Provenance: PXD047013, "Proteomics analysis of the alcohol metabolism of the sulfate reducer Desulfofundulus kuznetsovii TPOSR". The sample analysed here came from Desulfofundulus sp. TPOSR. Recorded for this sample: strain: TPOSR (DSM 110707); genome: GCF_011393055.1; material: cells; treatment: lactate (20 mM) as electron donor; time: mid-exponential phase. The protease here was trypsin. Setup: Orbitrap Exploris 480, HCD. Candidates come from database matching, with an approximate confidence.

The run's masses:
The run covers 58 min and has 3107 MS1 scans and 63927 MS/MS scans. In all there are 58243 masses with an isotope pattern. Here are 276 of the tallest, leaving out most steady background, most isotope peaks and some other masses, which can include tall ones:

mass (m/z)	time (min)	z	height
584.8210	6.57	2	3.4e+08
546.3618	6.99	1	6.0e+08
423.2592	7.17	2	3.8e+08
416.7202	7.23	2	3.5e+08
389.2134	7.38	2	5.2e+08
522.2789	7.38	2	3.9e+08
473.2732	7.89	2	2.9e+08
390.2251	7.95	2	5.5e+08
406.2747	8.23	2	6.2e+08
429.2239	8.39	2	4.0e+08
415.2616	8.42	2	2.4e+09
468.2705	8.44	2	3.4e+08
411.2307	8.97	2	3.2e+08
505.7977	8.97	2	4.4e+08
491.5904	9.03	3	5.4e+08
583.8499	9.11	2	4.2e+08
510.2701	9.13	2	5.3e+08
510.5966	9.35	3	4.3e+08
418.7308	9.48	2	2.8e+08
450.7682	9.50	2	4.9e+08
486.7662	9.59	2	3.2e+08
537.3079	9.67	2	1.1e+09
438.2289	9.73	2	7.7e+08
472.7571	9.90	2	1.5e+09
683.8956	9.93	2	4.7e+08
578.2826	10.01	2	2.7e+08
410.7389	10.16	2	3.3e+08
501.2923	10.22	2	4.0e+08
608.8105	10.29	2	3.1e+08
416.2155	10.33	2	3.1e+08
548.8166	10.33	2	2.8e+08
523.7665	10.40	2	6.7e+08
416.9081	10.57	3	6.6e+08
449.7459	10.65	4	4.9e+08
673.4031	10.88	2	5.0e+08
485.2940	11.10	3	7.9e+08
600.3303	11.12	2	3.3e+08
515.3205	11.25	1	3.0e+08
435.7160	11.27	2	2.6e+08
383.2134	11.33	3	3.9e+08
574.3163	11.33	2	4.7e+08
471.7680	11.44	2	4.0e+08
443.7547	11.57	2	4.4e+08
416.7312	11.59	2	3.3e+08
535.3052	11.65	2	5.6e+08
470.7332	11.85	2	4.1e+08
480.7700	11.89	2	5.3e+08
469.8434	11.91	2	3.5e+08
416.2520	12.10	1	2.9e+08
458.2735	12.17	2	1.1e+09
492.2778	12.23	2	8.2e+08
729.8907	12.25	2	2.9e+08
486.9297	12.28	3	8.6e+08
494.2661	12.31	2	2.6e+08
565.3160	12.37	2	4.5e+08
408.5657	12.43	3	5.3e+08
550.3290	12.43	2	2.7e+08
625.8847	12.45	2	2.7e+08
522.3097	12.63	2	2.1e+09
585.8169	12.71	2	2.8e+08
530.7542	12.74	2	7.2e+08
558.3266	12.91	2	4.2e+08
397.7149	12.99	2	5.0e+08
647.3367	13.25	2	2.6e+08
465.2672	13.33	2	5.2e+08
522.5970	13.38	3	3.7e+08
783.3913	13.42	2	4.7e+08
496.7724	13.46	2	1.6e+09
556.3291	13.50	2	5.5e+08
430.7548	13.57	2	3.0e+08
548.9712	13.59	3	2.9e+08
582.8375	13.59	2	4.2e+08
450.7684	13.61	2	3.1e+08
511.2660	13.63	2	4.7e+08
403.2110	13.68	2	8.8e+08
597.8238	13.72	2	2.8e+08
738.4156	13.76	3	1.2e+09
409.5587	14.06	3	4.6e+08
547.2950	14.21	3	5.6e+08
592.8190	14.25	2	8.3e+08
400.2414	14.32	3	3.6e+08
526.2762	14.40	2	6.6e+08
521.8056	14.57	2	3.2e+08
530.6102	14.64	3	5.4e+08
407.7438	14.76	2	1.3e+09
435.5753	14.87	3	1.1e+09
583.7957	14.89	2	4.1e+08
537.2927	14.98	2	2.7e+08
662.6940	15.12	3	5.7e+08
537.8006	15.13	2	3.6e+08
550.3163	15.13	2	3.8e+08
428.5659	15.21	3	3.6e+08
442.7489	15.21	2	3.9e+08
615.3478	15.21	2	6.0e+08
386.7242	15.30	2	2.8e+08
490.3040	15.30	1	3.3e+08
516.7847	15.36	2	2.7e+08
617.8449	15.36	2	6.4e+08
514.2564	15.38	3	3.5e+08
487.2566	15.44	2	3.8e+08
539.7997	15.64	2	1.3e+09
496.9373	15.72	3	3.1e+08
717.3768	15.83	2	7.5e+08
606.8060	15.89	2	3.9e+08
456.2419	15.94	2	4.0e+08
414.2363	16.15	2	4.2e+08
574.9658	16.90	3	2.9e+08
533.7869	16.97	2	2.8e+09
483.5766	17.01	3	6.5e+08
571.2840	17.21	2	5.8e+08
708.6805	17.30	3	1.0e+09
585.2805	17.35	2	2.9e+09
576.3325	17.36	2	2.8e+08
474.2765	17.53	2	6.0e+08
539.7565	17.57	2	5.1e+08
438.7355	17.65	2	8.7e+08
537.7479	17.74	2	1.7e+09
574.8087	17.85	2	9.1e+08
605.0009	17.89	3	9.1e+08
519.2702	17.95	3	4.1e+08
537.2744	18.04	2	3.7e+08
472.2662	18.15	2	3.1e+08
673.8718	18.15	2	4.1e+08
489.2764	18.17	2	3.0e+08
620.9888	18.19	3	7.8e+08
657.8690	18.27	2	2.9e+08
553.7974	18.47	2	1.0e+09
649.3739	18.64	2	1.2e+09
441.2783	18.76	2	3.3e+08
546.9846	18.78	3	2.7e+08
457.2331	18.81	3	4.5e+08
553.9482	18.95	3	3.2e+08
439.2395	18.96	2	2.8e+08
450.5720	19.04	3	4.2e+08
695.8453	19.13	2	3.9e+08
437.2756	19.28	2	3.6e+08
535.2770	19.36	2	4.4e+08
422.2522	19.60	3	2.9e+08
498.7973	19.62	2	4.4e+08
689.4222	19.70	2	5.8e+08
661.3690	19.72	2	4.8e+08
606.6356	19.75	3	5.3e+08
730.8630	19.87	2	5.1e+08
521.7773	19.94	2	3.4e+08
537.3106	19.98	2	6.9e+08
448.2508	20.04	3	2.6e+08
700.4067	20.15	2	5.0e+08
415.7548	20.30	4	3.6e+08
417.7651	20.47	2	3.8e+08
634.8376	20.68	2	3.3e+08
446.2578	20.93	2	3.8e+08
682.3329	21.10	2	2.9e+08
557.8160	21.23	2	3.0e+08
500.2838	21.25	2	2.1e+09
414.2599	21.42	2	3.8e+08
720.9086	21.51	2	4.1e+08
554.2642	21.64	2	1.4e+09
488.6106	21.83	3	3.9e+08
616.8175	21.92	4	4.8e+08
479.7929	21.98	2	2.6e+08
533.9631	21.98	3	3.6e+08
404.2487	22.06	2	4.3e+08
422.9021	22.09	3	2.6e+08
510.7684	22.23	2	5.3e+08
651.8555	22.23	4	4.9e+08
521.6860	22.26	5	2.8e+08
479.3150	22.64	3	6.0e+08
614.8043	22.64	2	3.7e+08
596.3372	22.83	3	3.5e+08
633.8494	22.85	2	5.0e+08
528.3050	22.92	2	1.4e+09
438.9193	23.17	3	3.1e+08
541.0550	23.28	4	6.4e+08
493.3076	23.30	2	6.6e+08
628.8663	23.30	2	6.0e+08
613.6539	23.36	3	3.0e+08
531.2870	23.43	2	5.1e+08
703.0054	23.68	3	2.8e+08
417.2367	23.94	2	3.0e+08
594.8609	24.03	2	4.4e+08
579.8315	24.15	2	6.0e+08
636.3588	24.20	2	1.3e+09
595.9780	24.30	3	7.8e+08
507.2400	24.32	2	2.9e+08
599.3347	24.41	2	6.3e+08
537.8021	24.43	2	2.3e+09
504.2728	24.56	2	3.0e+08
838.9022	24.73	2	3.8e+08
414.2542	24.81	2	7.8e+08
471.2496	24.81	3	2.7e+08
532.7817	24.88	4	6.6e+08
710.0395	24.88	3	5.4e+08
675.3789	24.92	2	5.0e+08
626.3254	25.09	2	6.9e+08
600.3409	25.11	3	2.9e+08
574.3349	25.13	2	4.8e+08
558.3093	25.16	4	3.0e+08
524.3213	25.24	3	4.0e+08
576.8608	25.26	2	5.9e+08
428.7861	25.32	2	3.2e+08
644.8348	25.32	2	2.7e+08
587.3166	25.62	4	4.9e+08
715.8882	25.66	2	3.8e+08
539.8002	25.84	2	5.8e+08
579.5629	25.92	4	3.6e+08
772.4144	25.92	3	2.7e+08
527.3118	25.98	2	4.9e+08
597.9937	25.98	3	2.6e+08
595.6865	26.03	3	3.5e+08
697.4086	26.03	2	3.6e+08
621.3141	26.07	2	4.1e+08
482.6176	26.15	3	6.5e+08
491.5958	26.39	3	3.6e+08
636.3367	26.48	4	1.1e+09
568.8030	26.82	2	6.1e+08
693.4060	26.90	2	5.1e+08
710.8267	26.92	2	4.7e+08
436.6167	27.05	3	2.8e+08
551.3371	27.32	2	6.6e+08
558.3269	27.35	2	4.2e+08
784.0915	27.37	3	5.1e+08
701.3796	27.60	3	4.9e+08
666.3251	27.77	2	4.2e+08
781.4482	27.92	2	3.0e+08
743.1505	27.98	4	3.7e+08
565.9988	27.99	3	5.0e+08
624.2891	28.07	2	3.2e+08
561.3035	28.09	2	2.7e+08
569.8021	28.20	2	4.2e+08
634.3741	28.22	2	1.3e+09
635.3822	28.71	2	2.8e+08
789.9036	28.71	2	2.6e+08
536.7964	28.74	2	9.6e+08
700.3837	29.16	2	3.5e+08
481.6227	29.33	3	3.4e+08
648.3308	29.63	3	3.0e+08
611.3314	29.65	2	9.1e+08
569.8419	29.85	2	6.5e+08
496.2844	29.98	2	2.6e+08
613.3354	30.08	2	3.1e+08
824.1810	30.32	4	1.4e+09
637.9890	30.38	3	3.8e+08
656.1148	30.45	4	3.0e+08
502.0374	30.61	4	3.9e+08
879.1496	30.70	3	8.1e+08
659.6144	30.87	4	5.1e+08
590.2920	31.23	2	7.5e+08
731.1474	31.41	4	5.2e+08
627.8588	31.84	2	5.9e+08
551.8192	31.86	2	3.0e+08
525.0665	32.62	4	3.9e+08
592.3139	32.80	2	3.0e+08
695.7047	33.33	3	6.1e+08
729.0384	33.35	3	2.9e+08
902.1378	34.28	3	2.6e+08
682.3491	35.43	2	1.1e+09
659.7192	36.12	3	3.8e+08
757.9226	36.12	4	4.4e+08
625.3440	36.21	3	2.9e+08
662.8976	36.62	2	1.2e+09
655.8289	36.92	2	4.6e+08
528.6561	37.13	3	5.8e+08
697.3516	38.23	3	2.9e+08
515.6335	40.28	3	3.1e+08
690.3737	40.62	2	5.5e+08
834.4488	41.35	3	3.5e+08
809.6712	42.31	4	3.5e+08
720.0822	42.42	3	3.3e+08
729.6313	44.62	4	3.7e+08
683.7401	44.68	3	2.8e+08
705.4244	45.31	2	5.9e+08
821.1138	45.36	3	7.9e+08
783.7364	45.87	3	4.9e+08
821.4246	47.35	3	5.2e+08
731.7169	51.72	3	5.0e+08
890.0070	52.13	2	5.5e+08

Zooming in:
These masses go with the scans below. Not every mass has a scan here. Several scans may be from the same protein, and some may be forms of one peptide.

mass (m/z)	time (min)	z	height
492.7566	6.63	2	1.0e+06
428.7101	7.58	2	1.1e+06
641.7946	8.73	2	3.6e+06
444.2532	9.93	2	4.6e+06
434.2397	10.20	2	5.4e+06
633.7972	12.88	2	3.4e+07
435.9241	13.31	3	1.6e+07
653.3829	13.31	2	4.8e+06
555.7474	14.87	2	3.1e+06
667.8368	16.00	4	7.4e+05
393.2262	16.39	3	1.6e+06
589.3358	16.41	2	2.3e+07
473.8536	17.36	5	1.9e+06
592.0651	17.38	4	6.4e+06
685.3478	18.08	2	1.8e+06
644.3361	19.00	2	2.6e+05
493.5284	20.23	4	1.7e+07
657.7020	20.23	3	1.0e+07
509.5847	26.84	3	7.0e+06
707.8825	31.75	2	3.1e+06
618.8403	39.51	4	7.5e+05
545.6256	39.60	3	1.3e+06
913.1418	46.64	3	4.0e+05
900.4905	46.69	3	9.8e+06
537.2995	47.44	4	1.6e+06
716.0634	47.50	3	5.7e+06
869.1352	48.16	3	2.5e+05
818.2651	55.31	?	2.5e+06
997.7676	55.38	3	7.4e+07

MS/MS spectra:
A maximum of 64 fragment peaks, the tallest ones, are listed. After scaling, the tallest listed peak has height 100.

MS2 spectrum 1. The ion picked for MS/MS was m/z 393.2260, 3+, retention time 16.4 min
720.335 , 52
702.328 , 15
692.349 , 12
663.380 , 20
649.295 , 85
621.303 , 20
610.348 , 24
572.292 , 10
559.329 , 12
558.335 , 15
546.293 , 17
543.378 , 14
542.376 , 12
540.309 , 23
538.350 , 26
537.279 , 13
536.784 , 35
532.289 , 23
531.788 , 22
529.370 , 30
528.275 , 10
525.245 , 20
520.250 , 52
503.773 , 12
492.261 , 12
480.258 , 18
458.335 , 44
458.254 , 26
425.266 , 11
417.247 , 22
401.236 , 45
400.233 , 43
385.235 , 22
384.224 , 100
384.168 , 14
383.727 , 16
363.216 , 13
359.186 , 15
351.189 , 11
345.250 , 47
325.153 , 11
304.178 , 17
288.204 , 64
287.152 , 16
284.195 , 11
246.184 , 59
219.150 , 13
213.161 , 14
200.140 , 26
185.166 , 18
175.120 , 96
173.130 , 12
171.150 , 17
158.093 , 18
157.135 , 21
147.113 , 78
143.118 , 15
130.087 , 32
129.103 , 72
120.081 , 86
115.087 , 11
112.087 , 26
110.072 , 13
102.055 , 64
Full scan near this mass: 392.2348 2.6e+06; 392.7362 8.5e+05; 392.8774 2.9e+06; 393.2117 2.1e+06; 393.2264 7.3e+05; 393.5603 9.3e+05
Identified fragments: [(147.113, "y1"), (246.184, "y2"), (345.250, "y3"), (173.130, "y3++"), (458.335, "y4"), (529.370, "y5"), (304.178, "b2"), (520.250, "b4"), (649.295, "b5"), (325.153, "b5++"), (720.335, "b6"), (129.103, "y1-H2O"), (130.087, "y1-NH3"), (287.152, "b2-NH3"), (702.328, "b6-H2O"), (363.216, "a3"), (492.261, "a4"), (621.303, "a5"), (284.195, "internal ALV"), (102.055, "imm(E)"), (112.087, "imm(R-NH3)"), (120.081, "imm(F)")]
Best match: FRSEEALVVK (near certain, 99%)
From: Shikimate kinase (aroK, A0A1M6GF53, Desulfofundulus thermosubterraneus)

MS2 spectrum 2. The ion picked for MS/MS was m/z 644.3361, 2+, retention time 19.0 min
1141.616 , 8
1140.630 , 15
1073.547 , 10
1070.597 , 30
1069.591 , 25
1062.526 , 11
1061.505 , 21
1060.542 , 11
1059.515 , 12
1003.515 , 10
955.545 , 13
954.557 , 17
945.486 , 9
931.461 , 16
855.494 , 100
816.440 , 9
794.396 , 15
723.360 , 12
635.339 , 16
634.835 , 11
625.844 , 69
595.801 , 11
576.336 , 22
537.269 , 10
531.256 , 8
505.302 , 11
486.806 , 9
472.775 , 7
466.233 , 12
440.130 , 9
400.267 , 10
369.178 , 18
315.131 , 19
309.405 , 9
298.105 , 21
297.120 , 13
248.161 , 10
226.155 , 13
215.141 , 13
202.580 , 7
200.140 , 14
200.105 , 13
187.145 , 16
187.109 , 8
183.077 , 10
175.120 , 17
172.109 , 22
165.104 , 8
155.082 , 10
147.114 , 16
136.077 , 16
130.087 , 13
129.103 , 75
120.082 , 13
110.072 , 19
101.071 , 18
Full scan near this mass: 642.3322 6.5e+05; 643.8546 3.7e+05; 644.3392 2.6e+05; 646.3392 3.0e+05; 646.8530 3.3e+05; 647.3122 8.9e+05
Identified fragments: [(175.120, "y1"), (723.360, "y5"), (794.396, "y6"), (931.461, "y7"), (466.233, "y7++"), (1073.547, "y9"), (537.269, "y9++"), (215.141, "b2"), (187.145, "a2"), (635.339, "p-H2O++"), (101.071, "imm(Q)"), (110.072, "imm(H)"), (136.077, "imm(Y)")]
Best match: TLAAHAYWQAR (near certain, 98%)
From: Methionine synthase II (Cobalamin-independent) (SAMN02745219_00626, A0A1M6CC59, Desulfofundulus thermosubterraneus)

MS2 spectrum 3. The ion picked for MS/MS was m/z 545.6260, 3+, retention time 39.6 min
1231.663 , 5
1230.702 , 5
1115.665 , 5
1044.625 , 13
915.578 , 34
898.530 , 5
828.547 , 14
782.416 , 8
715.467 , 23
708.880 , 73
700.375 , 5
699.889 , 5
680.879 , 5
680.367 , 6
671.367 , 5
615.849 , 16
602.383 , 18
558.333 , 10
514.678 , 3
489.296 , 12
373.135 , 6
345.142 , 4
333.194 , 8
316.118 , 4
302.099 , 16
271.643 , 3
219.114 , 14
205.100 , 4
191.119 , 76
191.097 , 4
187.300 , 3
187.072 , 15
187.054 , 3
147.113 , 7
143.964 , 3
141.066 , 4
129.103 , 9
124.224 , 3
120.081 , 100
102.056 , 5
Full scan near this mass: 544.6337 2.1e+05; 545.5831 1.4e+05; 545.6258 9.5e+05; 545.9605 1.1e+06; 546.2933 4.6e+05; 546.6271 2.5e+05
Identified fragments: [(147.113, "y1"), (333.194, "y2"), (489.296, "y3"), (602.383, "y4"), (715.467, "y5"), (828.547, "y6"), (915.578, "y7"), (1044.625, "y8"), (1115.665, "y9"), (558.333, "y9++"), (1230.702, "y10"), (615.849, "y10++"), (680.367, "y11++"), (708.880, "y12++"), (782.416, "y13++"), (219.114, "b2"), (129.103, "y1-H2O"), (671.367, "y11-H2O++"), (700.375, "y12-NH3++"), (191.119, "a2"), (187.072, "internal GE"), (205.100, "internal FG"), (302.099, "internal GED"), (373.135, "internal GEDA"), (102.056, "imm(E)"), (120.081, "imm(F)")]
Best match: AFGEDAESLLLRWK (near certain, 99%)
From: Methionine synthase II (Cobalamin-independent) (SAMN02745219_00626, A0A1M6CC59, Desulfofundulus thermosubterraneus)

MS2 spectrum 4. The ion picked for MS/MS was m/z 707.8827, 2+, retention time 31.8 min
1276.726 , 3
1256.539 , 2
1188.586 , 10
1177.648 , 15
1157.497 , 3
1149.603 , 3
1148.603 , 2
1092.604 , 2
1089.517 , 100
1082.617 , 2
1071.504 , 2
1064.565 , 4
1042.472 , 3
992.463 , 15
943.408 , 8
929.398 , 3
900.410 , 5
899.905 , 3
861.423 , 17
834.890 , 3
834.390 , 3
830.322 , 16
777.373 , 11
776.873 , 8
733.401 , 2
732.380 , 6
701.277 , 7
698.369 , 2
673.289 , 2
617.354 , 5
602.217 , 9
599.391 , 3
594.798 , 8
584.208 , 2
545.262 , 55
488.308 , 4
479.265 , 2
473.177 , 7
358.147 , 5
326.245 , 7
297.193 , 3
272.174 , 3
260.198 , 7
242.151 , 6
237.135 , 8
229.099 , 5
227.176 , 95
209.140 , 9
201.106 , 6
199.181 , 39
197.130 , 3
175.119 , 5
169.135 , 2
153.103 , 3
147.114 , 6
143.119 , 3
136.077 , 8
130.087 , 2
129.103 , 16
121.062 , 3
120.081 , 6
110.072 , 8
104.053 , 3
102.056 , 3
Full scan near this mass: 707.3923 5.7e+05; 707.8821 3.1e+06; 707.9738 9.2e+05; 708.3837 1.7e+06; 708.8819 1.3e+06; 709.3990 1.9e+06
Identified fragments: [(147.114, "y1"), (260.198, "y2"), (488.308, "y4"), (617.354, "y5"), (732.380, "y6"), (861.423, "y7"), (992.463, "y8"), (1089.517, "y9"), (545.262, "y9++"), (1188.586, "y10"), (594.798, "y10++"), (227.176, "b2"), (326.245, "b3"), (129.103, "y1-H2O"), (130.087, "y1-NH3"), (1071.504, "y9-H2O"), (199.181, "a2"), (169.135, "internal VP-CO"), (197.130, "internal VP"), (358.147, "internal PME"), (602.217, "internal PMEDE"), (102.056, "imm(E)"), (104.053, "imm(M)")]
Best match: ILVPMEDEVEIK (near certain, 99%)
From: Transcription termination/antitermination protein NusG (nusG, A0A1M6LZQ8, Desulfofundulus thermosubterraneus)

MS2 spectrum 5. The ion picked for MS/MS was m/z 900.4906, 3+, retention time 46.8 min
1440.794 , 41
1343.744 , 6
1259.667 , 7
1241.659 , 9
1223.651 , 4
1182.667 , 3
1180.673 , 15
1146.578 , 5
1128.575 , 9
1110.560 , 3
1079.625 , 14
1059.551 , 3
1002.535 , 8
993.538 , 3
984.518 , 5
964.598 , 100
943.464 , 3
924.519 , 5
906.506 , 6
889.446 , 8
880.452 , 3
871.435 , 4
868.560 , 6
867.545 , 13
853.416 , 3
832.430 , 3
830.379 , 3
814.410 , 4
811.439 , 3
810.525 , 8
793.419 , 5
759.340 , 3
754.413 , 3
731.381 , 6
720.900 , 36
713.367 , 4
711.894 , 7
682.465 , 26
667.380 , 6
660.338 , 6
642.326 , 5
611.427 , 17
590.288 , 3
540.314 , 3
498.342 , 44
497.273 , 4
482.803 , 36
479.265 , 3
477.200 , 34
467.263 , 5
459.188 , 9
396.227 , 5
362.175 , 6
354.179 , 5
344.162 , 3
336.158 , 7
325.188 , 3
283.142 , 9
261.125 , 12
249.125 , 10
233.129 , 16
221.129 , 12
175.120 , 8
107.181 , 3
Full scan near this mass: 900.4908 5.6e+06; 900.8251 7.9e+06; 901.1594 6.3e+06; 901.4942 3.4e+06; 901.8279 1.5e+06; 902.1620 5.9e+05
Identified fragments: [(175.120, "y1"), (498.342, "y4"), (611.427, "y5"), (682.465, "y6"), (810.525, "y7"), (867.545, "y8"), (964.598, "y9"), (482.803, "y9++"), (1079.625, "y10"), (540.314, "y10++"), (1180.673, "y11"), (1343.744, "y12"), (1440.794, "y13"), (720.900, "y13++"), (249.125, "b2"), (336.158, "b3"), (660.338, "b7"), (731.381, "b8"), (832.430, "b9"), (889.446, "b10"), (1002.535, "b11"), (1059.551, "b12"), (1146.578, "b13"), (1259.667, "b14"), (711.894, "y13-H2O++"), (642.326, "b7-H2O"), (713.367, "b8-H2O"), (814.410, "b9-H2O"), (871.435, "b10-H2O"), (984.518, "b11-H2O"), (1128.575, "b13-H2O"), (1241.659, "b14-H2O"), (221.129, "a2"), (233.129, "internal PY-CO"), (261.125, "internal PY"), (283.142, "internal PGQ"), (325.188, "internal PGGL"), (344.162, "internal PYT-H2O"), (354.179, "internal PGQA"), (362.175, "internal PYT"), (396.227, "internal PGGLA"), (467.263, "internal PGQAL"), (477.200, "internal PYTD"), (497.273, "internal PGGLAT")]
Best match: TFSPGGLATGIGSLPYTDPGQALPLIR (near certain, 99%)
From: Methionine synthase II (Cobalamin-independent) (SAMN02745219_00626, A0A1M6CC59, Desulfofundulus thermosubterraneus)

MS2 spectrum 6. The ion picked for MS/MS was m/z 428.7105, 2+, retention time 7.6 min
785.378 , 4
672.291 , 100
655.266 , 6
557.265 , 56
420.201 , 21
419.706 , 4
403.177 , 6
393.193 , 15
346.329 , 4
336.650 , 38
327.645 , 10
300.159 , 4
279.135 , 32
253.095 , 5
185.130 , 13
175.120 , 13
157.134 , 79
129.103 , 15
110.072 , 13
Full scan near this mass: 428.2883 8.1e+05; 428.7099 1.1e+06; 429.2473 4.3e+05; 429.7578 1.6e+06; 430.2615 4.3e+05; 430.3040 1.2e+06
Identified fragments: [(175.120, "y1"), (420.201, "y3"), (557.265, "y4"), (279.135, "y4++"), (672.291, "y5"), (336.650, "y5++"), (785.378, "y6"), (393.193, "y6++"), (185.130, "b2"), (300.159, "b3"), (403.177, "y3-NH3"), (655.266, "y5-NH3"), (327.645, "y5-H2O++"), (157.134, "a2"), (419.706, "p-H2O++"), (253.095, "internal DH"), (110.072, "imm(H)")]
Best match: AIDHNMR (near certain, 99%)
From: 4Fe-4S dicluster domain-containing protein (SAMN02745219_03545, A0A1M6MWH4, Desulfofundulus thermosubterraneus)

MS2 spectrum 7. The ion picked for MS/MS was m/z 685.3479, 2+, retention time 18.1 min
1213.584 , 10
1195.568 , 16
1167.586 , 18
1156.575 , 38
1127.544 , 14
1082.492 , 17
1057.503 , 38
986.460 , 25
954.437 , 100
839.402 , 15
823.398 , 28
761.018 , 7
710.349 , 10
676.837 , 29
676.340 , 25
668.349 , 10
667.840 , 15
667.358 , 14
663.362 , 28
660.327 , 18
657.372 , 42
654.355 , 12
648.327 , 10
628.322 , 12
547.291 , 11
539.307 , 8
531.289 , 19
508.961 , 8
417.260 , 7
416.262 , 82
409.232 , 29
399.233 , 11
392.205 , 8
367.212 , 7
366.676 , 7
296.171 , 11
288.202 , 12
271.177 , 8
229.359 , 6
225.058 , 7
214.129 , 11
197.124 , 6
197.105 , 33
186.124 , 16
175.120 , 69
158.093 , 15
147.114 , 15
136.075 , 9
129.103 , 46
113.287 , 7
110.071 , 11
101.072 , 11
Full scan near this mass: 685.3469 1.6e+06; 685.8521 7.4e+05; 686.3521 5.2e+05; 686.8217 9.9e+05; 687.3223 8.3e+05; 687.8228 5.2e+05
Identified fragments: [(175.120, "y1"), (288.202, "y2"), (416.262, "y3"), (531.289, "y4"), (660.327, "y5"), (823.398, "y6"), (986.460, "y7"), (1057.503, "y8"), (1156.575, "y9"), (214.129, "b2"), (547.291, "b5"), (710.349, "b6"), (839.402, "b7"), (954.437, "b8"), (1082.492, "b9"), (1195.568, "b10"), (158.093, "y1-NH3"), (271.177, "y2-NH3"), (399.233, "y3-NH3"), (648.327, "y10-NH3++"), (197.105, "b2-NH3"), (296.171, "b3-NH3"), (367.212, "b4-NH3"), (1167.586, "a10"), (676.340, "p-H2O++"), (676.837, "p-NH3++"), (101.072, "imm(Q)"), (136.075, "imm(Y)")]
Best match: GRVAYYEDQLR (near certain, 99%)
From: Methionine synthase II (Cobalamin-independent) (SAMN02745219_00626, A0A1M6CC59, Desulfofundulus thermosubterraneus)

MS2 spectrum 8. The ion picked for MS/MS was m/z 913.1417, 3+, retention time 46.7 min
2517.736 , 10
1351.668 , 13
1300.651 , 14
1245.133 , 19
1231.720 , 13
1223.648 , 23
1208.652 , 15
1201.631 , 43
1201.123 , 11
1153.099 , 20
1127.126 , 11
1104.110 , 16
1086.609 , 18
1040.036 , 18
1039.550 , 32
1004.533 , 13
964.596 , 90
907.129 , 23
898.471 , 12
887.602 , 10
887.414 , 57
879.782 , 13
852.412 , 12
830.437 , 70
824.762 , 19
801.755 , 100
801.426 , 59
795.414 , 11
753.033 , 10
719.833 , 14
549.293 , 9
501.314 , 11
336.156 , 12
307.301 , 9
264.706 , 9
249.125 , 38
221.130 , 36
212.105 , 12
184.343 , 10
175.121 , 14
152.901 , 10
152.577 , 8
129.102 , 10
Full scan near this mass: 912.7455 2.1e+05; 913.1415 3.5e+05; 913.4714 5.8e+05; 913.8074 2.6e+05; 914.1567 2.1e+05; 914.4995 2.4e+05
Identified fragments: [(175.121, "y1"), (964.596, "y9"), (1039.550, "y20++"), (1153.099, "y23++"), (1201.631, "y24++"), (801.426, "y24+++"), (1245.133, "y25++"), (830.437, "y25+++"), (249.125, "b2"), (336.156, "b3"), (221.130, "a2"), (907.129, "p-H2O+++"), (212.105, "internal PGG"), (801.755, "y24+++ 13C")]
Best match: TFSPGGLATGIGSLPYTDPGQALPLIR with a potassium ion in place of a proton (+37.956 Da) (unlocalised) (toss-up, 40%)
From: Methionine synthase II (Cobalamin-independent) (SAMN02745219_00626, A0A1M6CC59, Desulfofundulus thermosubterraneus), if the peptide is right

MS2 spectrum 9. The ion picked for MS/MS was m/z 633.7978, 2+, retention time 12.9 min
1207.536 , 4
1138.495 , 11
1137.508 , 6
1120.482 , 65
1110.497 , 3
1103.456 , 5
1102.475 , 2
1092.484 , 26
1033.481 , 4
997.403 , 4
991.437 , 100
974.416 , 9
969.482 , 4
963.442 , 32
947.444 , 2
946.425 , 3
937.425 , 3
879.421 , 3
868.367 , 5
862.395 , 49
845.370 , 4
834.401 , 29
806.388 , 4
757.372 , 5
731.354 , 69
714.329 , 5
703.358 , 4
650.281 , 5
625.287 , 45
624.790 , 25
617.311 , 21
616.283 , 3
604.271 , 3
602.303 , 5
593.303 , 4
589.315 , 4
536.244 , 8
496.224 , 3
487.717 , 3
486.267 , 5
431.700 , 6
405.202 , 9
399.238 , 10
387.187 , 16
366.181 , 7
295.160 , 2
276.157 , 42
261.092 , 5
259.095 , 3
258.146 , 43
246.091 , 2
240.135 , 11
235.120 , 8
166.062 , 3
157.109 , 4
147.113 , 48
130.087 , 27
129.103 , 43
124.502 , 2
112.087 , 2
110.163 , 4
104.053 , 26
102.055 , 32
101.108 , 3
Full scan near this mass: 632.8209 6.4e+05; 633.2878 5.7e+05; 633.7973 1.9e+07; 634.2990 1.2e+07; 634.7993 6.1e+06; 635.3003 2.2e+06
Identified fragments: [(147.113, "y1"), (276.157, "y2"), (405.202, "y3"), (536.244, "y4"), (650.281, "y5"), (868.367, "y7"), (997.403, "y8"), (1110.497, "y9"), (399.238, "b3"), (486.267, "b4"), (617.311, "b5"), (731.354, "b6"), (366.181, "b6++"), (862.395, "b7"), (431.700, "b7++"), (991.437, "b8"), (496.224, "b8++"), (1120.482, "b9"), (129.103, "y1-H2O"), (130.087, "y1-NH3"), (258.146, "y2-H2O"), (387.187, "y3-H2O"), (1092.484, "y9-H2O"), (714.329, "b6-NH3"), (845.370, "b7-NH3"), (974.416, "b8-NH3"), (1102.475, "b9-H2O"), (1103.456, "b9-NH3"), (589.315, "a5"), (703.358, "a6"), (834.401, "a7"), (963.442, "a8"), (624.790, "p-H2O++"), (625.287, "p-NH3++"), (246.091, "internal MN"), (259.095, "internal EE"), (261.092, "internal ME"), (101.108, "imm(K)"), (102.055, "imm(E)"), (104.053, "imm(M)"), (112.087, "imm(R-NH3)")]
Best match: RIESMNMEEK (near certain, 99%)
From: Transcription termination/antitermination protein NusG (nusG, A0A1M6LZQ8, Desulfofundulus thermosubterraneus)

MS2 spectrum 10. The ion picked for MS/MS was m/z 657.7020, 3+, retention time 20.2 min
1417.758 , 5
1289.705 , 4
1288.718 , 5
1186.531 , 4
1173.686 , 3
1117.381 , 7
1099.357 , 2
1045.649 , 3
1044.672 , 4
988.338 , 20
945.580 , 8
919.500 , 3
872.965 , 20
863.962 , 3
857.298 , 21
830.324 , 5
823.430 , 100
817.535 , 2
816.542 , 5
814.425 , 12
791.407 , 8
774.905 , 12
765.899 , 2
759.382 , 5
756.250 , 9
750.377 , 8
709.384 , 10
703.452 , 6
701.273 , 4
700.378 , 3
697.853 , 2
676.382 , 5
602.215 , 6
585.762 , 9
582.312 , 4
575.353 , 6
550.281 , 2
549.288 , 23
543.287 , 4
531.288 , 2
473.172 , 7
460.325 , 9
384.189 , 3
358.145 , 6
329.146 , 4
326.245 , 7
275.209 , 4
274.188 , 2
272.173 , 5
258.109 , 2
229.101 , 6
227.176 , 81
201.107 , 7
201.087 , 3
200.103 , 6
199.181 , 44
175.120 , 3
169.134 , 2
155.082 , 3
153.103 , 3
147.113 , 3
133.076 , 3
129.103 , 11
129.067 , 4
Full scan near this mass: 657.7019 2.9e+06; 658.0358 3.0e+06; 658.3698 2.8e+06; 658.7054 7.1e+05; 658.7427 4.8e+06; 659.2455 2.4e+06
Against scan 4, the neutral mass is about 556.33 Da heavier. Recurring here: that scan's b2, b3 and y1. Moved by the same mass, divided by the ion's charge: scan 4's y5 to 1173.686 (y10 here), y6 to 1288.718 (y11 here), y7 to 1417.758 (y12 here), y9++ to 823.430 (y14++ here), y10++ to 872.965 (y15++ here).
Identified fragments: [(147.113, "y1"), (275.209, "y2"), (460.325, "y4"), (575.353, "y5"), (703.452, "y6"), (945.580, "y8"), (1173.686, "y10"), (1288.718, "y11"), (1417.758, "y12"), (709.384, "y12++"), (774.905, "y13++"), (823.430, "y14++"), (549.288, "y14+++"), (872.965, "y15++"), (582.312, "y15+++"), (227.176, "b2"), (326.245, "b3"), (129.103, "y1-H2O"), (700.378, "y12-H2O++"), (765.899, "y13-H2O++"), (814.425, "y14-H2O++"), (863.962, "y15-H2O++"), (199.181, "a2"), (201.107, "internal PM-CO"), (229.101, "internal PM"), (358.145, "internal PME"), (473.172, "internal PMED"), (602.215, "internal PMEDE")]
Best match: ILVPMEDEVEIKDGKKK (near certain, 99%)
From: Transcription termination/antitermination protein NusG (nusG, A0A1M6LZQ8, Desulfofundulus thermosubterraneus)

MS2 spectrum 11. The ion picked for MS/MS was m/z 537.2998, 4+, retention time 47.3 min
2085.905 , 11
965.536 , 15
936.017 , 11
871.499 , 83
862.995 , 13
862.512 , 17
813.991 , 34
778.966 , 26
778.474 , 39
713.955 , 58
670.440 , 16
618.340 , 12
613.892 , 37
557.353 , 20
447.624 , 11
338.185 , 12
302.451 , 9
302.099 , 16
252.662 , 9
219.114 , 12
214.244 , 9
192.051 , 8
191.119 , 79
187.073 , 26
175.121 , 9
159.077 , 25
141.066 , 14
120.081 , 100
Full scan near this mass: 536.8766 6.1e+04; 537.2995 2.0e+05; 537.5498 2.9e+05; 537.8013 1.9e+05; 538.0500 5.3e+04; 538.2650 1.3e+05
Compared with scan 3, this peptide measures about 511.31 Da heavier. Shared peaks include scan 3's b2. Shifted by that mass, divided by the ion's charge: that scan's y9++ to 813.991 (y13++ here), y10++ to 871.499 (y14++ here), y11++ to 936.017 (y15++ here).
Identified fragments: [(175.121, "y1"), (557.353, "y8++"), (613.892, "y9++"), (670.440, "y10++"), (713.955, "y11++"), (778.474, "y12++"), (813.991, "y13++"), (871.499, "y14++"), (936.017, "y15++"), (219.114, "b2"), (862.512, "y14-H2O++"), (862.995, "y14-NH3++"), (191.119, "a2"), (159.077, "internal GE-CO"), (187.073, "internal GE"), (302.099, "internal GED"), (120.081, "imm(F)")]
Best match: AFGEDAESLLLRWKELIR (near certain, 99%)
From: Methionine synthase II (Cobalamin-independent) (SAMN02745219_00626, A0A1M6CC59, Desulfofundulus thermosubterraneus)

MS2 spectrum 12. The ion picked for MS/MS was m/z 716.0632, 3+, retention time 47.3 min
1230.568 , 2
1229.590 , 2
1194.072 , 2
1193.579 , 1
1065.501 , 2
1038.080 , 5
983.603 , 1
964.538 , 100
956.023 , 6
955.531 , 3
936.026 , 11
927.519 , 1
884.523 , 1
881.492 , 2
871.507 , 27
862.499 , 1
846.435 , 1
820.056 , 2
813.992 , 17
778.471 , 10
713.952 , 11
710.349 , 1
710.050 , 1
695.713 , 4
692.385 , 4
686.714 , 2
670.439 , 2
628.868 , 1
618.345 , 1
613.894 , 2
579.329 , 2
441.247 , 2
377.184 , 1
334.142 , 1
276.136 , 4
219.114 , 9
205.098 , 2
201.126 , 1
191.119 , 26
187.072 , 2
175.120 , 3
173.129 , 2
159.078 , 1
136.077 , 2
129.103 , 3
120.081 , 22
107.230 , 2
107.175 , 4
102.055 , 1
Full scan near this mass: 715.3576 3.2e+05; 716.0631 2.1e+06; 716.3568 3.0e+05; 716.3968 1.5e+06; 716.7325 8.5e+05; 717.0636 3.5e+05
Same neutral mass as scan 11, in a different charge state and at about the same time. The peaks in common include scan 11's y1, y9++, y10++, y11++, y12++, y13++, y14++ and y15++.
Identified fragments: [(175.120, "y1"), (613.894, "y9++"), (670.439, "y10++"), (713.952, "y11++"), (778.471, "y12++"), (813.992, "y13++"), (871.507, "y14++"), (936.026, "y15++"), (964.538, "y16++"), (1038.080, "y17++"), (692.385, "y17+++"), (219.114, "b2"), (276.136, "b3"), (862.499, "y14-H2O++"), (927.519, "y15-NH3++"), (955.531, "y16-H2O++"), (956.023, "y16-NH3++"), (191.119, "a2"), (159.078, "internal GE-CO"), (173.129, "internal SL-CO"), (187.072, "internal GE"), (201.126, "internal SL"), (205.098, "internal FG"), (334.142, "internal FGE"), (102.055, "imm(E)"), (120.081, "imm(F)")]
Best match: AFGEDAESLLLRWKELIR (near certain, 99%)
From: Methionine synthase II (Cobalamin-independent) (SAMN02745219_00626, A0A1M6CC59, Desulfofundulus thermosubterraneus)

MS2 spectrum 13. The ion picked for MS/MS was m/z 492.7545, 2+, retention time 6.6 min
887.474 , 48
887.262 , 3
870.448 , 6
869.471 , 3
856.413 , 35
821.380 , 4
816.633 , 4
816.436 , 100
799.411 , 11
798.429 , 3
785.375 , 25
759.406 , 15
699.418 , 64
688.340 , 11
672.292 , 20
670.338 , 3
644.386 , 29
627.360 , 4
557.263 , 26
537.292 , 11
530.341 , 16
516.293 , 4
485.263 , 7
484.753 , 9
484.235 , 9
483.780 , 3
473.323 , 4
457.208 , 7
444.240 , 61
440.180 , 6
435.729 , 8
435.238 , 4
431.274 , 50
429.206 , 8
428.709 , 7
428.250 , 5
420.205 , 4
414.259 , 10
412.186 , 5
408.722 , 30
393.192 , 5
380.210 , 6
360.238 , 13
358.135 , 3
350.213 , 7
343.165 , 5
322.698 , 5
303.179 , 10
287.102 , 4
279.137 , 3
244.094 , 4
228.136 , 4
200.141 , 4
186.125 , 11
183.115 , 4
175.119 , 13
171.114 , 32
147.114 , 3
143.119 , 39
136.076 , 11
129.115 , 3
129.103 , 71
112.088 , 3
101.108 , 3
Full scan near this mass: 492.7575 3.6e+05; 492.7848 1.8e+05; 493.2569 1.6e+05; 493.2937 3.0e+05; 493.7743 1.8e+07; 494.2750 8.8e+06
Compared with scan 6, the neutral mass is about 128.09 Da heavier. The peaks in common include that scan's y1, y3, y4, y4++, y5, y6 and y6++. Shifted by that mass: that scan's b3 to 428.250 (b4 here).
Identified fragments: [(175.119, "y1"), (420.205, "y3"), (557.263, "y4"), (279.137, "y4++"), (672.292, "y5"), (785.375, "y6"), (393.192, "y6++"), (856.413, "y7"), (428.709, "y7++"), (200.141, "b2"), (428.250, "b4"), (183.115, "b2-NH3"), (101.108, "a1"), (112.088, "imm(R-NH3)"), (129.115, "imm(R)")]
Best match: KAIDHNMR (very likely, 90%)
From: 4Fe-4S dicluster domain-containing protein (SAMN02745219_03545, A0A1M6MWH4, Desulfofundulus thermosubterraneus)

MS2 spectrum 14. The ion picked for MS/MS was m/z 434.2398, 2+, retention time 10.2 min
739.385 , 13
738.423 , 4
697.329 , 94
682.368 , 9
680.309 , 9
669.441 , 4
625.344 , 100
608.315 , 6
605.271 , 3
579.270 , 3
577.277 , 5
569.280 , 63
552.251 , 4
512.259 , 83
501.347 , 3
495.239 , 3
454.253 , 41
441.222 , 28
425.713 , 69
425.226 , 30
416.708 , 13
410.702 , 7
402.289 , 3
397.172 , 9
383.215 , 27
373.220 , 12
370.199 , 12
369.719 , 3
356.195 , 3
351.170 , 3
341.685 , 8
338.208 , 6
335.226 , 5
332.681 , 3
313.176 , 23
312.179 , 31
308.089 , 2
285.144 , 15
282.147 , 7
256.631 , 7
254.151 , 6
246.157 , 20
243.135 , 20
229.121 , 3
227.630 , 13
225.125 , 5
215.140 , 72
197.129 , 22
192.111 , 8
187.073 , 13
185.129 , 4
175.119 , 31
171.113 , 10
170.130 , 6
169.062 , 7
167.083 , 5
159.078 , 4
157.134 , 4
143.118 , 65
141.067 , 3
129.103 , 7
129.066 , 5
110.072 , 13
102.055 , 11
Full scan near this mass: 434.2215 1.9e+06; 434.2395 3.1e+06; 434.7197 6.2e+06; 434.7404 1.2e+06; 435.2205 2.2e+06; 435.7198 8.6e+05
Identified fragments: [(175.119, "y1"), (312.179, "y2"), (441.222, "y3"), (512.259, "y4"), (256.631, "y4++"), (625.344, "y5"), (313.176, "y5++"), (738.423, "y6"), (369.719, "y6++"), (243.135, "b2"), (608.315, "y5-NH3"), (225.125, "b2-H2O"), (338.208, "b3-H2O"), (102.055, "a1"), (215.140, "a2"), (157.134, "internal IA-CO"), (185.129, "internal IA"), (110.072, "imm(H)")]
Best match: EIIAEHR (near certain, 99%)
From: FCD domain-containing protein (GFC01_12865, A0A6N7ISU4, Desulfofundulus thermobenzoicus)

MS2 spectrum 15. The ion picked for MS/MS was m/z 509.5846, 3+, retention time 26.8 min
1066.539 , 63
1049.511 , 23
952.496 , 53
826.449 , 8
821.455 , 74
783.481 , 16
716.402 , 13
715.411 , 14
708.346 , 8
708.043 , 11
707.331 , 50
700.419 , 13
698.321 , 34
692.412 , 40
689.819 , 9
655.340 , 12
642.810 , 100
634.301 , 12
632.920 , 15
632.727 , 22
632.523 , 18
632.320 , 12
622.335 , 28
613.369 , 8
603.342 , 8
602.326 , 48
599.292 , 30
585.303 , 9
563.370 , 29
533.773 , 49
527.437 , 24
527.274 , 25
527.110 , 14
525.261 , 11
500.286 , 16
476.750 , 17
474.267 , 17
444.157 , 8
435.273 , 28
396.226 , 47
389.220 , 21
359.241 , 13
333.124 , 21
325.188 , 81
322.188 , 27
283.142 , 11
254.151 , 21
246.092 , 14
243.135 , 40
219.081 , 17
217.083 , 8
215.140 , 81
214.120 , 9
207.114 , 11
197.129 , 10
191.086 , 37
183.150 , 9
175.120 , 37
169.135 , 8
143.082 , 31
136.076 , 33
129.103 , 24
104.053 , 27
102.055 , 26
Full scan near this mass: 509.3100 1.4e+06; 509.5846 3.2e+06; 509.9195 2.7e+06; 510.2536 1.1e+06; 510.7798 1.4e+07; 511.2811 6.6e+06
Identified fragments: [(175.120, "y1"), (322.188, "y2"), (435.273, "y3"), (563.370, "y4"), (692.412, "y5"), (821.455, "y6"), (952.496, "y7"), (476.750, "y7++"), (1066.539, "y8"), (533.773, "y8++"), (599.292, "y9++"), (642.810, "y10++"), (707.331, "y11++"), (243.135, "b2"), (1049.511, "y8-NH3"), (525.261, "y8-NH3++"), (634.301, "y10-NH3++"), (698.321, "y11-H2O++"), (215.140, "a2"), (191.086, "internal SM-CO"), (217.083, "internal ES"), (219.081, "internal SM"), (246.092, "internal MN"), (333.124, "internal SMN"), (102.055, "imm(E)"), (104.053, "imm(M)")]
Best match: IESMNMEEKIFR (near certain, 99%)
From: Transcription termination/antitermination protein NusG (nusG, A0A1M6LZQ8, Desulfofundulus thermosubterraneus)

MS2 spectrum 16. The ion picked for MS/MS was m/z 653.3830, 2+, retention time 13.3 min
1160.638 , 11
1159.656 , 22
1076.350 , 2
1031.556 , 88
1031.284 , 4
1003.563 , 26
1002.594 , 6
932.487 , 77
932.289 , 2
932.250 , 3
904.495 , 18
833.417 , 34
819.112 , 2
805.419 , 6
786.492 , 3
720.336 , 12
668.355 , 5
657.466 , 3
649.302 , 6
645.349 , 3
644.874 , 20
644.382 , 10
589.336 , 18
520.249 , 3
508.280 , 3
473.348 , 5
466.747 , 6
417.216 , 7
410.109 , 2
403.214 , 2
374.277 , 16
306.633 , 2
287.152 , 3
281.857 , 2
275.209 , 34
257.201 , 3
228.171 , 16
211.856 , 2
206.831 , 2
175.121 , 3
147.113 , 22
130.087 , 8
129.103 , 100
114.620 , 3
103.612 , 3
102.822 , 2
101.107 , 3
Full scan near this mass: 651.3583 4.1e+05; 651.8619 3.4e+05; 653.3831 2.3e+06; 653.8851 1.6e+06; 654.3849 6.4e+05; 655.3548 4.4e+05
Relative to scan 1, this peptide measures about 128.10 Da heavier. Shared peaks include that scan's b4, b5, b6 and y1. Moved by the same mass: scan 1's y2 to 374.277 (y3 here), y3 to 473.348 (y4 here), y5 to 657.466 (y6 here).
Identified fragments: [(147.113, "y1"), (275.209, "y2"), (374.277, "y3"), (473.348, "y4"), (657.466, "y6"), (1002.594, "y9"), (520.249, "b4"), (649.302, "b5"), (720.336, "b6"), (833.417, "b7"), (417.216, "b7++"), (932.487, "b8"), (466.747, "b8++"), (1031.556, "b9"), (1159.656, "b10"), (129.103, "y1-H2O"), (130.087, "y1-NH3"), (257.201, "y2-H2O"), (287.152, "b2-NH3"), (805.419, "a7"), (904.495, "a8"), (1003.563, "a9"), (644.382, "p-H2O++"), (644.874, "p-NH3++"), (228.171, "internal VK"), (101.107, "imm(K)")]
Best match: FRSEEALVVKK (near certain, 99%)
From: Shikimate kinase (aroK, A0A1M6GF53, Desulfofundulus thermosubterraneus)

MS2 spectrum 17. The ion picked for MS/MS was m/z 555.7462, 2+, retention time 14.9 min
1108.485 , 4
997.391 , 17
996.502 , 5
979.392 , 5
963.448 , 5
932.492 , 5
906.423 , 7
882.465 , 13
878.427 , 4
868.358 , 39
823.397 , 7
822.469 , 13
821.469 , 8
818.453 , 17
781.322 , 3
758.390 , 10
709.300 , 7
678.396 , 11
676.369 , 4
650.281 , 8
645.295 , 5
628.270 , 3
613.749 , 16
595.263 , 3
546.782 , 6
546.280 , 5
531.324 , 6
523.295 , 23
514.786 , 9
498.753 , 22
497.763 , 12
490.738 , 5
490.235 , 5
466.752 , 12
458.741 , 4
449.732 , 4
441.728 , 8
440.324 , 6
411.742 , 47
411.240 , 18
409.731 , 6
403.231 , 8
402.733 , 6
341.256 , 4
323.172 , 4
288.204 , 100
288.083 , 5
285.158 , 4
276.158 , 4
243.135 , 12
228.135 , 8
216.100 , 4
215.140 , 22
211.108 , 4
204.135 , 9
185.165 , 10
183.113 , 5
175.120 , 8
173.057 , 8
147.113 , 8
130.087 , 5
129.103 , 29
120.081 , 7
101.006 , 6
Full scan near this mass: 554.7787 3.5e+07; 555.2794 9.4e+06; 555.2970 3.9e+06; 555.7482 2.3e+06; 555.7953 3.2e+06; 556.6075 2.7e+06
Compared with scan 9, the neutral mass is about 156.10 Da lighter. The peaks in common include that scan's y1, y2, y5, y7 and y8. Moved by the same mass: scan 9's b3 to 243.135 (b2 here).
Identified fragments: [(147.113, "y1"), (276.158, "y2"), (650.281, "y5"), (781.322, "y6"), (868.358, "y7"), (997.391, "y8"), (243.135, "b2"), (129.103, "y1-H2O"), (130.087, "y1-NH3"), (979.392, "y8-H2O"), (215.140, "a2")]
Best match: IESMNMEEK (near certain, 99%)
From: Transcription termination/antitermination protein NusG (nusG, A0A1M6LZQ8, Desulfofundulus thermosubterraneus)

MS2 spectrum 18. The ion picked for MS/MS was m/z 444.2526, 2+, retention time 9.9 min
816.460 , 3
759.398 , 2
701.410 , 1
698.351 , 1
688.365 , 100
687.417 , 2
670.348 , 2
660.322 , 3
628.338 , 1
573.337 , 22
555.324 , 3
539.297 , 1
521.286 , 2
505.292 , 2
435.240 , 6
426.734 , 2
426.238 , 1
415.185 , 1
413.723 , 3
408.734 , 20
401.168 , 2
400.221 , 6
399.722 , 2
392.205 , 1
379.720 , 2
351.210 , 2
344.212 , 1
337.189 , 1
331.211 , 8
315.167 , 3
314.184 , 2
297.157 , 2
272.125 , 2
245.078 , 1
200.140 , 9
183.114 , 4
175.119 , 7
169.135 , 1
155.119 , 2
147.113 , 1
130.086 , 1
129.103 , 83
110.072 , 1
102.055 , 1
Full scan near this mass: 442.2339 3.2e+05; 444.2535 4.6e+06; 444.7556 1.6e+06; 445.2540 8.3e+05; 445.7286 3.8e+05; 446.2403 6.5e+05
Identified fragments: [(175.119, "y1"), (331.211, "y3"), (573.337, "y5"), (688.365, "y6"), (816.460, "y7"), (408.734, "y7++"), (200.140, "b2"), (315.167, "b3"), (314.184, "y3-NH3"), (555.324, "y5-H2O"), (670.348, "y6-H2O"), (400.221, "y7-NH3++"), (183.114, "b2-NH3"), (297.157, "b3-H2O"), (245.078, "internal DE"), (415.185, "internal DELG"), (102.055, "imm(E)")]
Best match: AKDELGVR (near certain, 99%)
From: 4Fe-4S dicluster domain-containing protein (SAMN02745219_03545, A0A1M6MWH4, Desulfofundulus thermosubterraneus)

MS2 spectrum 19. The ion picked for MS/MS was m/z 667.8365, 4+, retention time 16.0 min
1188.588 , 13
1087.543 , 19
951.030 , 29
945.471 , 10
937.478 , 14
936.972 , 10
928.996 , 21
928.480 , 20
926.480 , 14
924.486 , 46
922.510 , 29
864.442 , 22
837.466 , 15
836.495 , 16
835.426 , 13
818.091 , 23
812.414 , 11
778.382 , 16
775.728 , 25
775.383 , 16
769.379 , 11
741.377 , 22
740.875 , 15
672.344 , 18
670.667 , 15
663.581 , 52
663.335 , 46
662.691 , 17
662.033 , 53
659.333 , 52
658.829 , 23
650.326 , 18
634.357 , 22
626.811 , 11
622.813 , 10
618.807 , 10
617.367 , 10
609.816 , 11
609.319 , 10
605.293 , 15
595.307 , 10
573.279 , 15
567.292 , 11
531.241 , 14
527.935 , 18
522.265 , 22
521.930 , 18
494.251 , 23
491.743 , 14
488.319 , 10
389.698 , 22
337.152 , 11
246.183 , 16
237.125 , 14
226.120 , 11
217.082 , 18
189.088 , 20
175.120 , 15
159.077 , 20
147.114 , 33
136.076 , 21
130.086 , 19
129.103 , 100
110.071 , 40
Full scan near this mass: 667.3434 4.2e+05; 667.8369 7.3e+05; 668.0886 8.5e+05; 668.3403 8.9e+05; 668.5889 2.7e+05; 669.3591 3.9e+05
Identified fragments: [(147.114, "y1"), (246.183, "y2"), (488.319, "y4"), (617.367, "y5"), (924.486, "y8"), (1087.543, "y9"), (1188.588, "y10"), (663.335, "y11++"), (936.972, "y15++"), (670.667, "y16+++"), (775.383, "y19+++"), (818.091, "y20+++"), (217.082, "b2"), (531.241, "b5"), (659.333, "b6"), (491.743, "b8++"), (573.279, "b9++"), (622.813, "b10++"), (672.344, "b11++"), (740.875, "b12++"), (494.251, "b12+++"), (527.935, "b13+++"), (129.103, "y1-H2O"), (130.086, "y1-NH3"), (835.426, "y14-NH3++"), (778.382, "b7-H2O"), (389.698, "b7-H2O++"), (189.088, "a2"), (663.581, "p-NH3++++"), (110.071, "imm(H)"), (136.076, "imm(Y)"), (741.377, "b12++ 13C"), (937.478, "y15++ 13C")]
Best match: SEKGEKHWYVVHTYSGYENKVK (near certain, 99%)
From: Transcription termination/antitermination protein NusG (nusG, A0A1M6LZQ8, Desulfofundulus thermosubterraneus)

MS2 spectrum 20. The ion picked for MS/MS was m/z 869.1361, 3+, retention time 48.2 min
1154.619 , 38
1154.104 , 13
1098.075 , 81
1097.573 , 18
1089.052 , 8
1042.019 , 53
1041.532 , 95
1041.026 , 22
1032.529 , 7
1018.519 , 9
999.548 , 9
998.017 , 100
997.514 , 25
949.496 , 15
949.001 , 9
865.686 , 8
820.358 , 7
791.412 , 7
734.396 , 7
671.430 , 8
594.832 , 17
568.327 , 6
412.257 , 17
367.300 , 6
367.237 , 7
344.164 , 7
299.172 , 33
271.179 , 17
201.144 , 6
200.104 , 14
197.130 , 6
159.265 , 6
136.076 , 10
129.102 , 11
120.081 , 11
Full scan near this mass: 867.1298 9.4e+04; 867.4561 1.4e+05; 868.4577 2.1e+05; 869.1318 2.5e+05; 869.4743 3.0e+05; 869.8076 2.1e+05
Identified fragments: [(791.412, "y7"), (594.832, "y11++"), (949.001, "y17++"), (997.514, "y18++"), (1041.026, "y19++"), (1097.573, "y20++"), (1154.104, "y21++"), (200.104, "b3"), (299.172, "b4"), (412.257, "b5"), (1032.529, "y19-NH3++"), (1089.052, "y20-NH3++"), (271.179, "a4"), (120.081, "imm(F)"), (136.076, "imm(Y)"), (949.496, "y17++ 13C")]
Best match: AGAVILSPGFELFDAAVRPELGYGR (very likely, 90%)
From: 4Fe-4S dicluster domain-containing protein (SAMN02745219_03545, A0A1M6MWH4, Desulfofundulus thermosubterraneus)

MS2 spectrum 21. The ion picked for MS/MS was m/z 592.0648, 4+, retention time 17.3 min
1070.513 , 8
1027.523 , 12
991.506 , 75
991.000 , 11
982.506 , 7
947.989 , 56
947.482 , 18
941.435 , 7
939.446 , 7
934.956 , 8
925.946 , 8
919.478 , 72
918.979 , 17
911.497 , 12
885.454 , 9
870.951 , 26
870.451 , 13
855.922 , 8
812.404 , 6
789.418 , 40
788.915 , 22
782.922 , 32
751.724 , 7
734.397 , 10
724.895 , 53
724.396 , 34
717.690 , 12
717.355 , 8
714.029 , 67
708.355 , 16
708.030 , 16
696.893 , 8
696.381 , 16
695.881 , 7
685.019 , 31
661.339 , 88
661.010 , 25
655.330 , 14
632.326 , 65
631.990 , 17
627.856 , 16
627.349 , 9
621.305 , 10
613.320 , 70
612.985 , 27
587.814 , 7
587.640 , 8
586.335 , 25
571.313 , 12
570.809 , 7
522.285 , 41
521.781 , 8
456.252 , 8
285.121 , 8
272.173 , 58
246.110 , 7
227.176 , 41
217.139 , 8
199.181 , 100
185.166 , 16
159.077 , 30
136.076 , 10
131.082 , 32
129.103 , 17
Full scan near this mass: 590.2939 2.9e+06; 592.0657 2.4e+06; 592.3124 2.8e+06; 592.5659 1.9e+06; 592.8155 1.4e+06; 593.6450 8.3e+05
Identified fragments: [(272.173, "y2"), (586.335, "y5"), (885.454, "y8"), (570.809, "y10++"), (627.349, "y11++"), (695.881, "y12++"), (724.396, "y13++"), (788.915, "y14++"), (870.451, "y15++"), (947.482, "y17++"), (631.990, "y17+++"), (991.000, "y18++"), (661.010, "y18+++"), (227.176, "b2"), (789.418, "b8"), (613.320, "b12++"), (918.979, "b18++"), (612.985, "b18+++"), (199.181, "a2"), (587.814, "p-NH3++++"), (246.110, "internal SAS"), (136.076, "imm(Y)"), (724.895, "y13++ 13C"), (870.951, "y15++ 13C")]
Best match: ILSASGPYEGHLVRPSDGKEPR (near certain, 99%)
From: 4Fe-4S dicluster domain-containing protein (SAMN02745219_03545, A0A1M6MWH4, Desulfofundulus thermosubterraneus)

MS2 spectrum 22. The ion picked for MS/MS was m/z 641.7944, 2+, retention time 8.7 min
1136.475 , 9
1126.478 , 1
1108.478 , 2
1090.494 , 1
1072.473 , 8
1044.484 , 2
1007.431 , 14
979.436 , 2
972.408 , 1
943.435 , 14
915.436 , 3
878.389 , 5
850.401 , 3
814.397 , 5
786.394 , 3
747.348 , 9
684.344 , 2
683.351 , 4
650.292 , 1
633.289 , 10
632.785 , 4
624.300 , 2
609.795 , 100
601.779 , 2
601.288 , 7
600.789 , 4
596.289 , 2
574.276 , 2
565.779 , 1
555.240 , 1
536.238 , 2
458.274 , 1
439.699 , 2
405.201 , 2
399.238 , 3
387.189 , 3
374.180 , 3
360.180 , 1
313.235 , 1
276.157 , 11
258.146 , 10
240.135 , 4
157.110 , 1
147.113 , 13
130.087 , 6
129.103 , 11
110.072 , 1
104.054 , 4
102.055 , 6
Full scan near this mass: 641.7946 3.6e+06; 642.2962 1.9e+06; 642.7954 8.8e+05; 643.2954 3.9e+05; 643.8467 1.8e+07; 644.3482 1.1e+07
Against scan 9, the neutral mass is about 15.99 Da heavier. Recurring here: that scan's b3, y1, y2, y3 and y4. Shifted by that mass, divided by the ion's charge: scan 9's b6 to 747.348, b6++ to 374.180, b7 to 878.389, b7++ to 439.699, b8 to 1007.431.
Identified fragments: [(147.113, "y1"), (276.157, "y2"), (405.201, "y3"), (536.238, "y4"), (1126.478, "y9"), (399.238, "b3"), (747.348, "b6"), (374.180, "b6++"), (878.389, "b7"), (439.699, "b7++"), (1007.431, "b8"), (1136.475, "b9"), (129.103, "y1-H2O"), (130.087, "y1-NH3"), (258.146, "y2-H2O"), (387.189, "y3-H2O"), (1108.478, "y9-H2O"), (683.351, "b6-CH4SO"), (943.435, "b8-CH4SO"), (1072.473, "b9-CH4SO"), (979.436, "a8"), (609.795, "p-CH4SO++"), (632.785, "p-H2O++"), (102.055, "imm(E)"), (104.054, "imm(M)")]
Best match: RIESM(ox)NMEEK (near certain, 99%)
From: Transcription termination/antitermination protein NusG (nusG, A0A1M6LZQ8, Desulfofundulus thermosubterraneus)

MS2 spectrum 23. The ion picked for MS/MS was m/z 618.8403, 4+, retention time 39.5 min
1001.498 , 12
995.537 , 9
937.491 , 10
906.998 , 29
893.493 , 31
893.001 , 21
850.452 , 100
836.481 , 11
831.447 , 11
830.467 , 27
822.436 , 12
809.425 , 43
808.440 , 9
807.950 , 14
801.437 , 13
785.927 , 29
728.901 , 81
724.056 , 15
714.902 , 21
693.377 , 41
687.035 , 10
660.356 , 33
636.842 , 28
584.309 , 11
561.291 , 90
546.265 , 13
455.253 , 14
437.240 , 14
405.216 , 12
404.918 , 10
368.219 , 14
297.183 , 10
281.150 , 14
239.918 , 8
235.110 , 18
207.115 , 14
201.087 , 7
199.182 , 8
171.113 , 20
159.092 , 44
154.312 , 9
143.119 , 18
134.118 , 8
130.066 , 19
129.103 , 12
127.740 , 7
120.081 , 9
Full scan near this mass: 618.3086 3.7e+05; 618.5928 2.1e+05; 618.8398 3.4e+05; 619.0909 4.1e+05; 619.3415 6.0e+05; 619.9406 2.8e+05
Identified fragments: [(561.291, "y5"), (281.150, "y5++"), (660.356, "y6"), (830.467, "y8"), (636.842, "b11++"), (693.377, "b12++"), (728.901, "b13++"), (850.452, "b15++"), (906.998, "b16++"), (129.103, "y1-H2O"), (130.066, "y2-NH3++"), (143.119, "internal GI-CO"), (171.113, "internal GI"), (120.081, "imm(F)"), (159.092, "imm(W)")]
Best match: ELRDFIERGGVIAWGIVPTSEK (very likely, 90%)
From: Methionine synthase II (Cobalamin-independent) (SAMN02745219_00626, A0A1M6CC59, Desulfofundulus thermosubterraneus)

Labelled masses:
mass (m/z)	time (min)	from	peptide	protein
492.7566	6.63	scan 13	KAIDHNMR	4Fe-4S dicluster domain-containing protein (A0A1M6MWH4)
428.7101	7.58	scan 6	AIDHNMR	4Fe-4S dicluster domain-containing protein (A0A1M6MWH4)
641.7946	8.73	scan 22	RIESM(ox)NMEEK	nusG
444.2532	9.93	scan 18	AKDELGVR	4Fe-4S dicluster domain-containing protein (A0A1M6MWH4)
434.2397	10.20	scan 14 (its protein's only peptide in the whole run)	EIIAEHR	FCD domain-containing protein (A0A6N7ISU4) (rests on one peptide)
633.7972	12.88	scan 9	RIESMNMEEK	nusG
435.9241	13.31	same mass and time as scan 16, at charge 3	FRSEEALVVKK	aroK
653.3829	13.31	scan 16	FRSEEALVVKK	aroK
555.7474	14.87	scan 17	IESMNMEEK	nusG
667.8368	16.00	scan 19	SEKGEKHWYVVHTYSGYENKVK	nusG
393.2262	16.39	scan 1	FRSEEALVVK	aroK
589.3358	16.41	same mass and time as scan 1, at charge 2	FRSEEALVVK	aroK
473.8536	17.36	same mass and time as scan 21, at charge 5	ILSASGPYEGHLVRPSDGKEPR	4Fe-4S dicluster domain-containing protein (A0A1M6MWH4)
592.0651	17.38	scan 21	ILSASGPYEGHLVRPSDGKEPR	4Fe-4S dicluster domain-containing protein (A0A1M6MWH4)
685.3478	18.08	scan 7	GRVAYYEDQLR	Methionine synthase II (Cobalamin-independent) (A0A1M6CC59)
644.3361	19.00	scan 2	TLAAHAYWQAR	Methionine synthase II (Cobalamin-independent) (A0A1M6CC59)
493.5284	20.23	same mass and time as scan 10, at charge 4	ILVPMEDEVEIKDGKKK	nusG
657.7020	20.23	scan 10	ILVPMEDEVEIKDGKKK	nusG
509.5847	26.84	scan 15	IESMNMEEKIFR	nusG
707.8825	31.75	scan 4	ILVPMEDEVEIK	nusG
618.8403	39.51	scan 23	ELRDFIERGGVIAWGIVPTSEK	Methionine synthase II (Cobalamin-independent) (A0A1M6CC59)
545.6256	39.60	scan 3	AFGEDAESLLLRWK	Methionine synthase II (Cobalamin-independent) (A0A1M6CC59)
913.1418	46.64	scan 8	TFSPGGLATGIGSLPYTDPGQALPLIR plus a potassium ion in place of a proton (+37.956 Da), site not determined (only a guess)	Methionine synthase II (Cobalamin-independent) (A0A1M6CC59), if the peptide is right
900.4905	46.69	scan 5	TFSPGGLATGIGSLPYTDPGQALPLIR	Methionine synthase II (Cobalamin-independent) (A0A1M6CC59)
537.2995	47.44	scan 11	AFGEDAESLLLRWKELIR	Methionine synthase II (Cobalamin-independent) (A0A1M6CC59)
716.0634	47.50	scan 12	AFGEDAESLLLRWKELIR	Methionine synthase II (Cobalamin-independent) (A0A1M6CC59)
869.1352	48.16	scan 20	AGAVILSPGFELFDAAVRPELGYGR	4Fe-4S dicluster domain-containing protein (A0A1M6MWH4)
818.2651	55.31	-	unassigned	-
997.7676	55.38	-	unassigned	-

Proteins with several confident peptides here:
- Scans 1 and 16: 2 peptides of Shikimate kinase (aroK, A0A1M6GF53, Desulfofundulus thermosubterraneus). These scans cover residues 56-66 of its 172 residues.
- Scans 2, 3, 5, 7, 11, 12 and 23: 6 peptides of Methionine synthase II (Cobalamin-independent) (SAMN02745219_00626, A0A1M6CC59, Desulfofundulus thermosubterraneus). These scans cover residues 2-28, 150-160, 166-176 and 266-305 of its 356 residues. Scan 8 may belong here too.
- Scans 4, 9, 10, 15, 17, 19 and 22: 6 peptides of Transcription termination/antitermination protein NusG (nusG, A0A1M6LZQ8, Desulfofundulus thermosubterraneus). These scans cover residues 2-23 and 29-58 of its 178 residues.
- Scans 6, 13, 18, 20 and 21: 5 peptides of 4Fe-4S dicluster domain-containing protein (SAMN02745219_03545, A0A1M6MWH4, Desulfofundulus thermosubterraneus). These scans cover residues 171-178, 186-210, 223-244 and 309-316 of its 535 residues.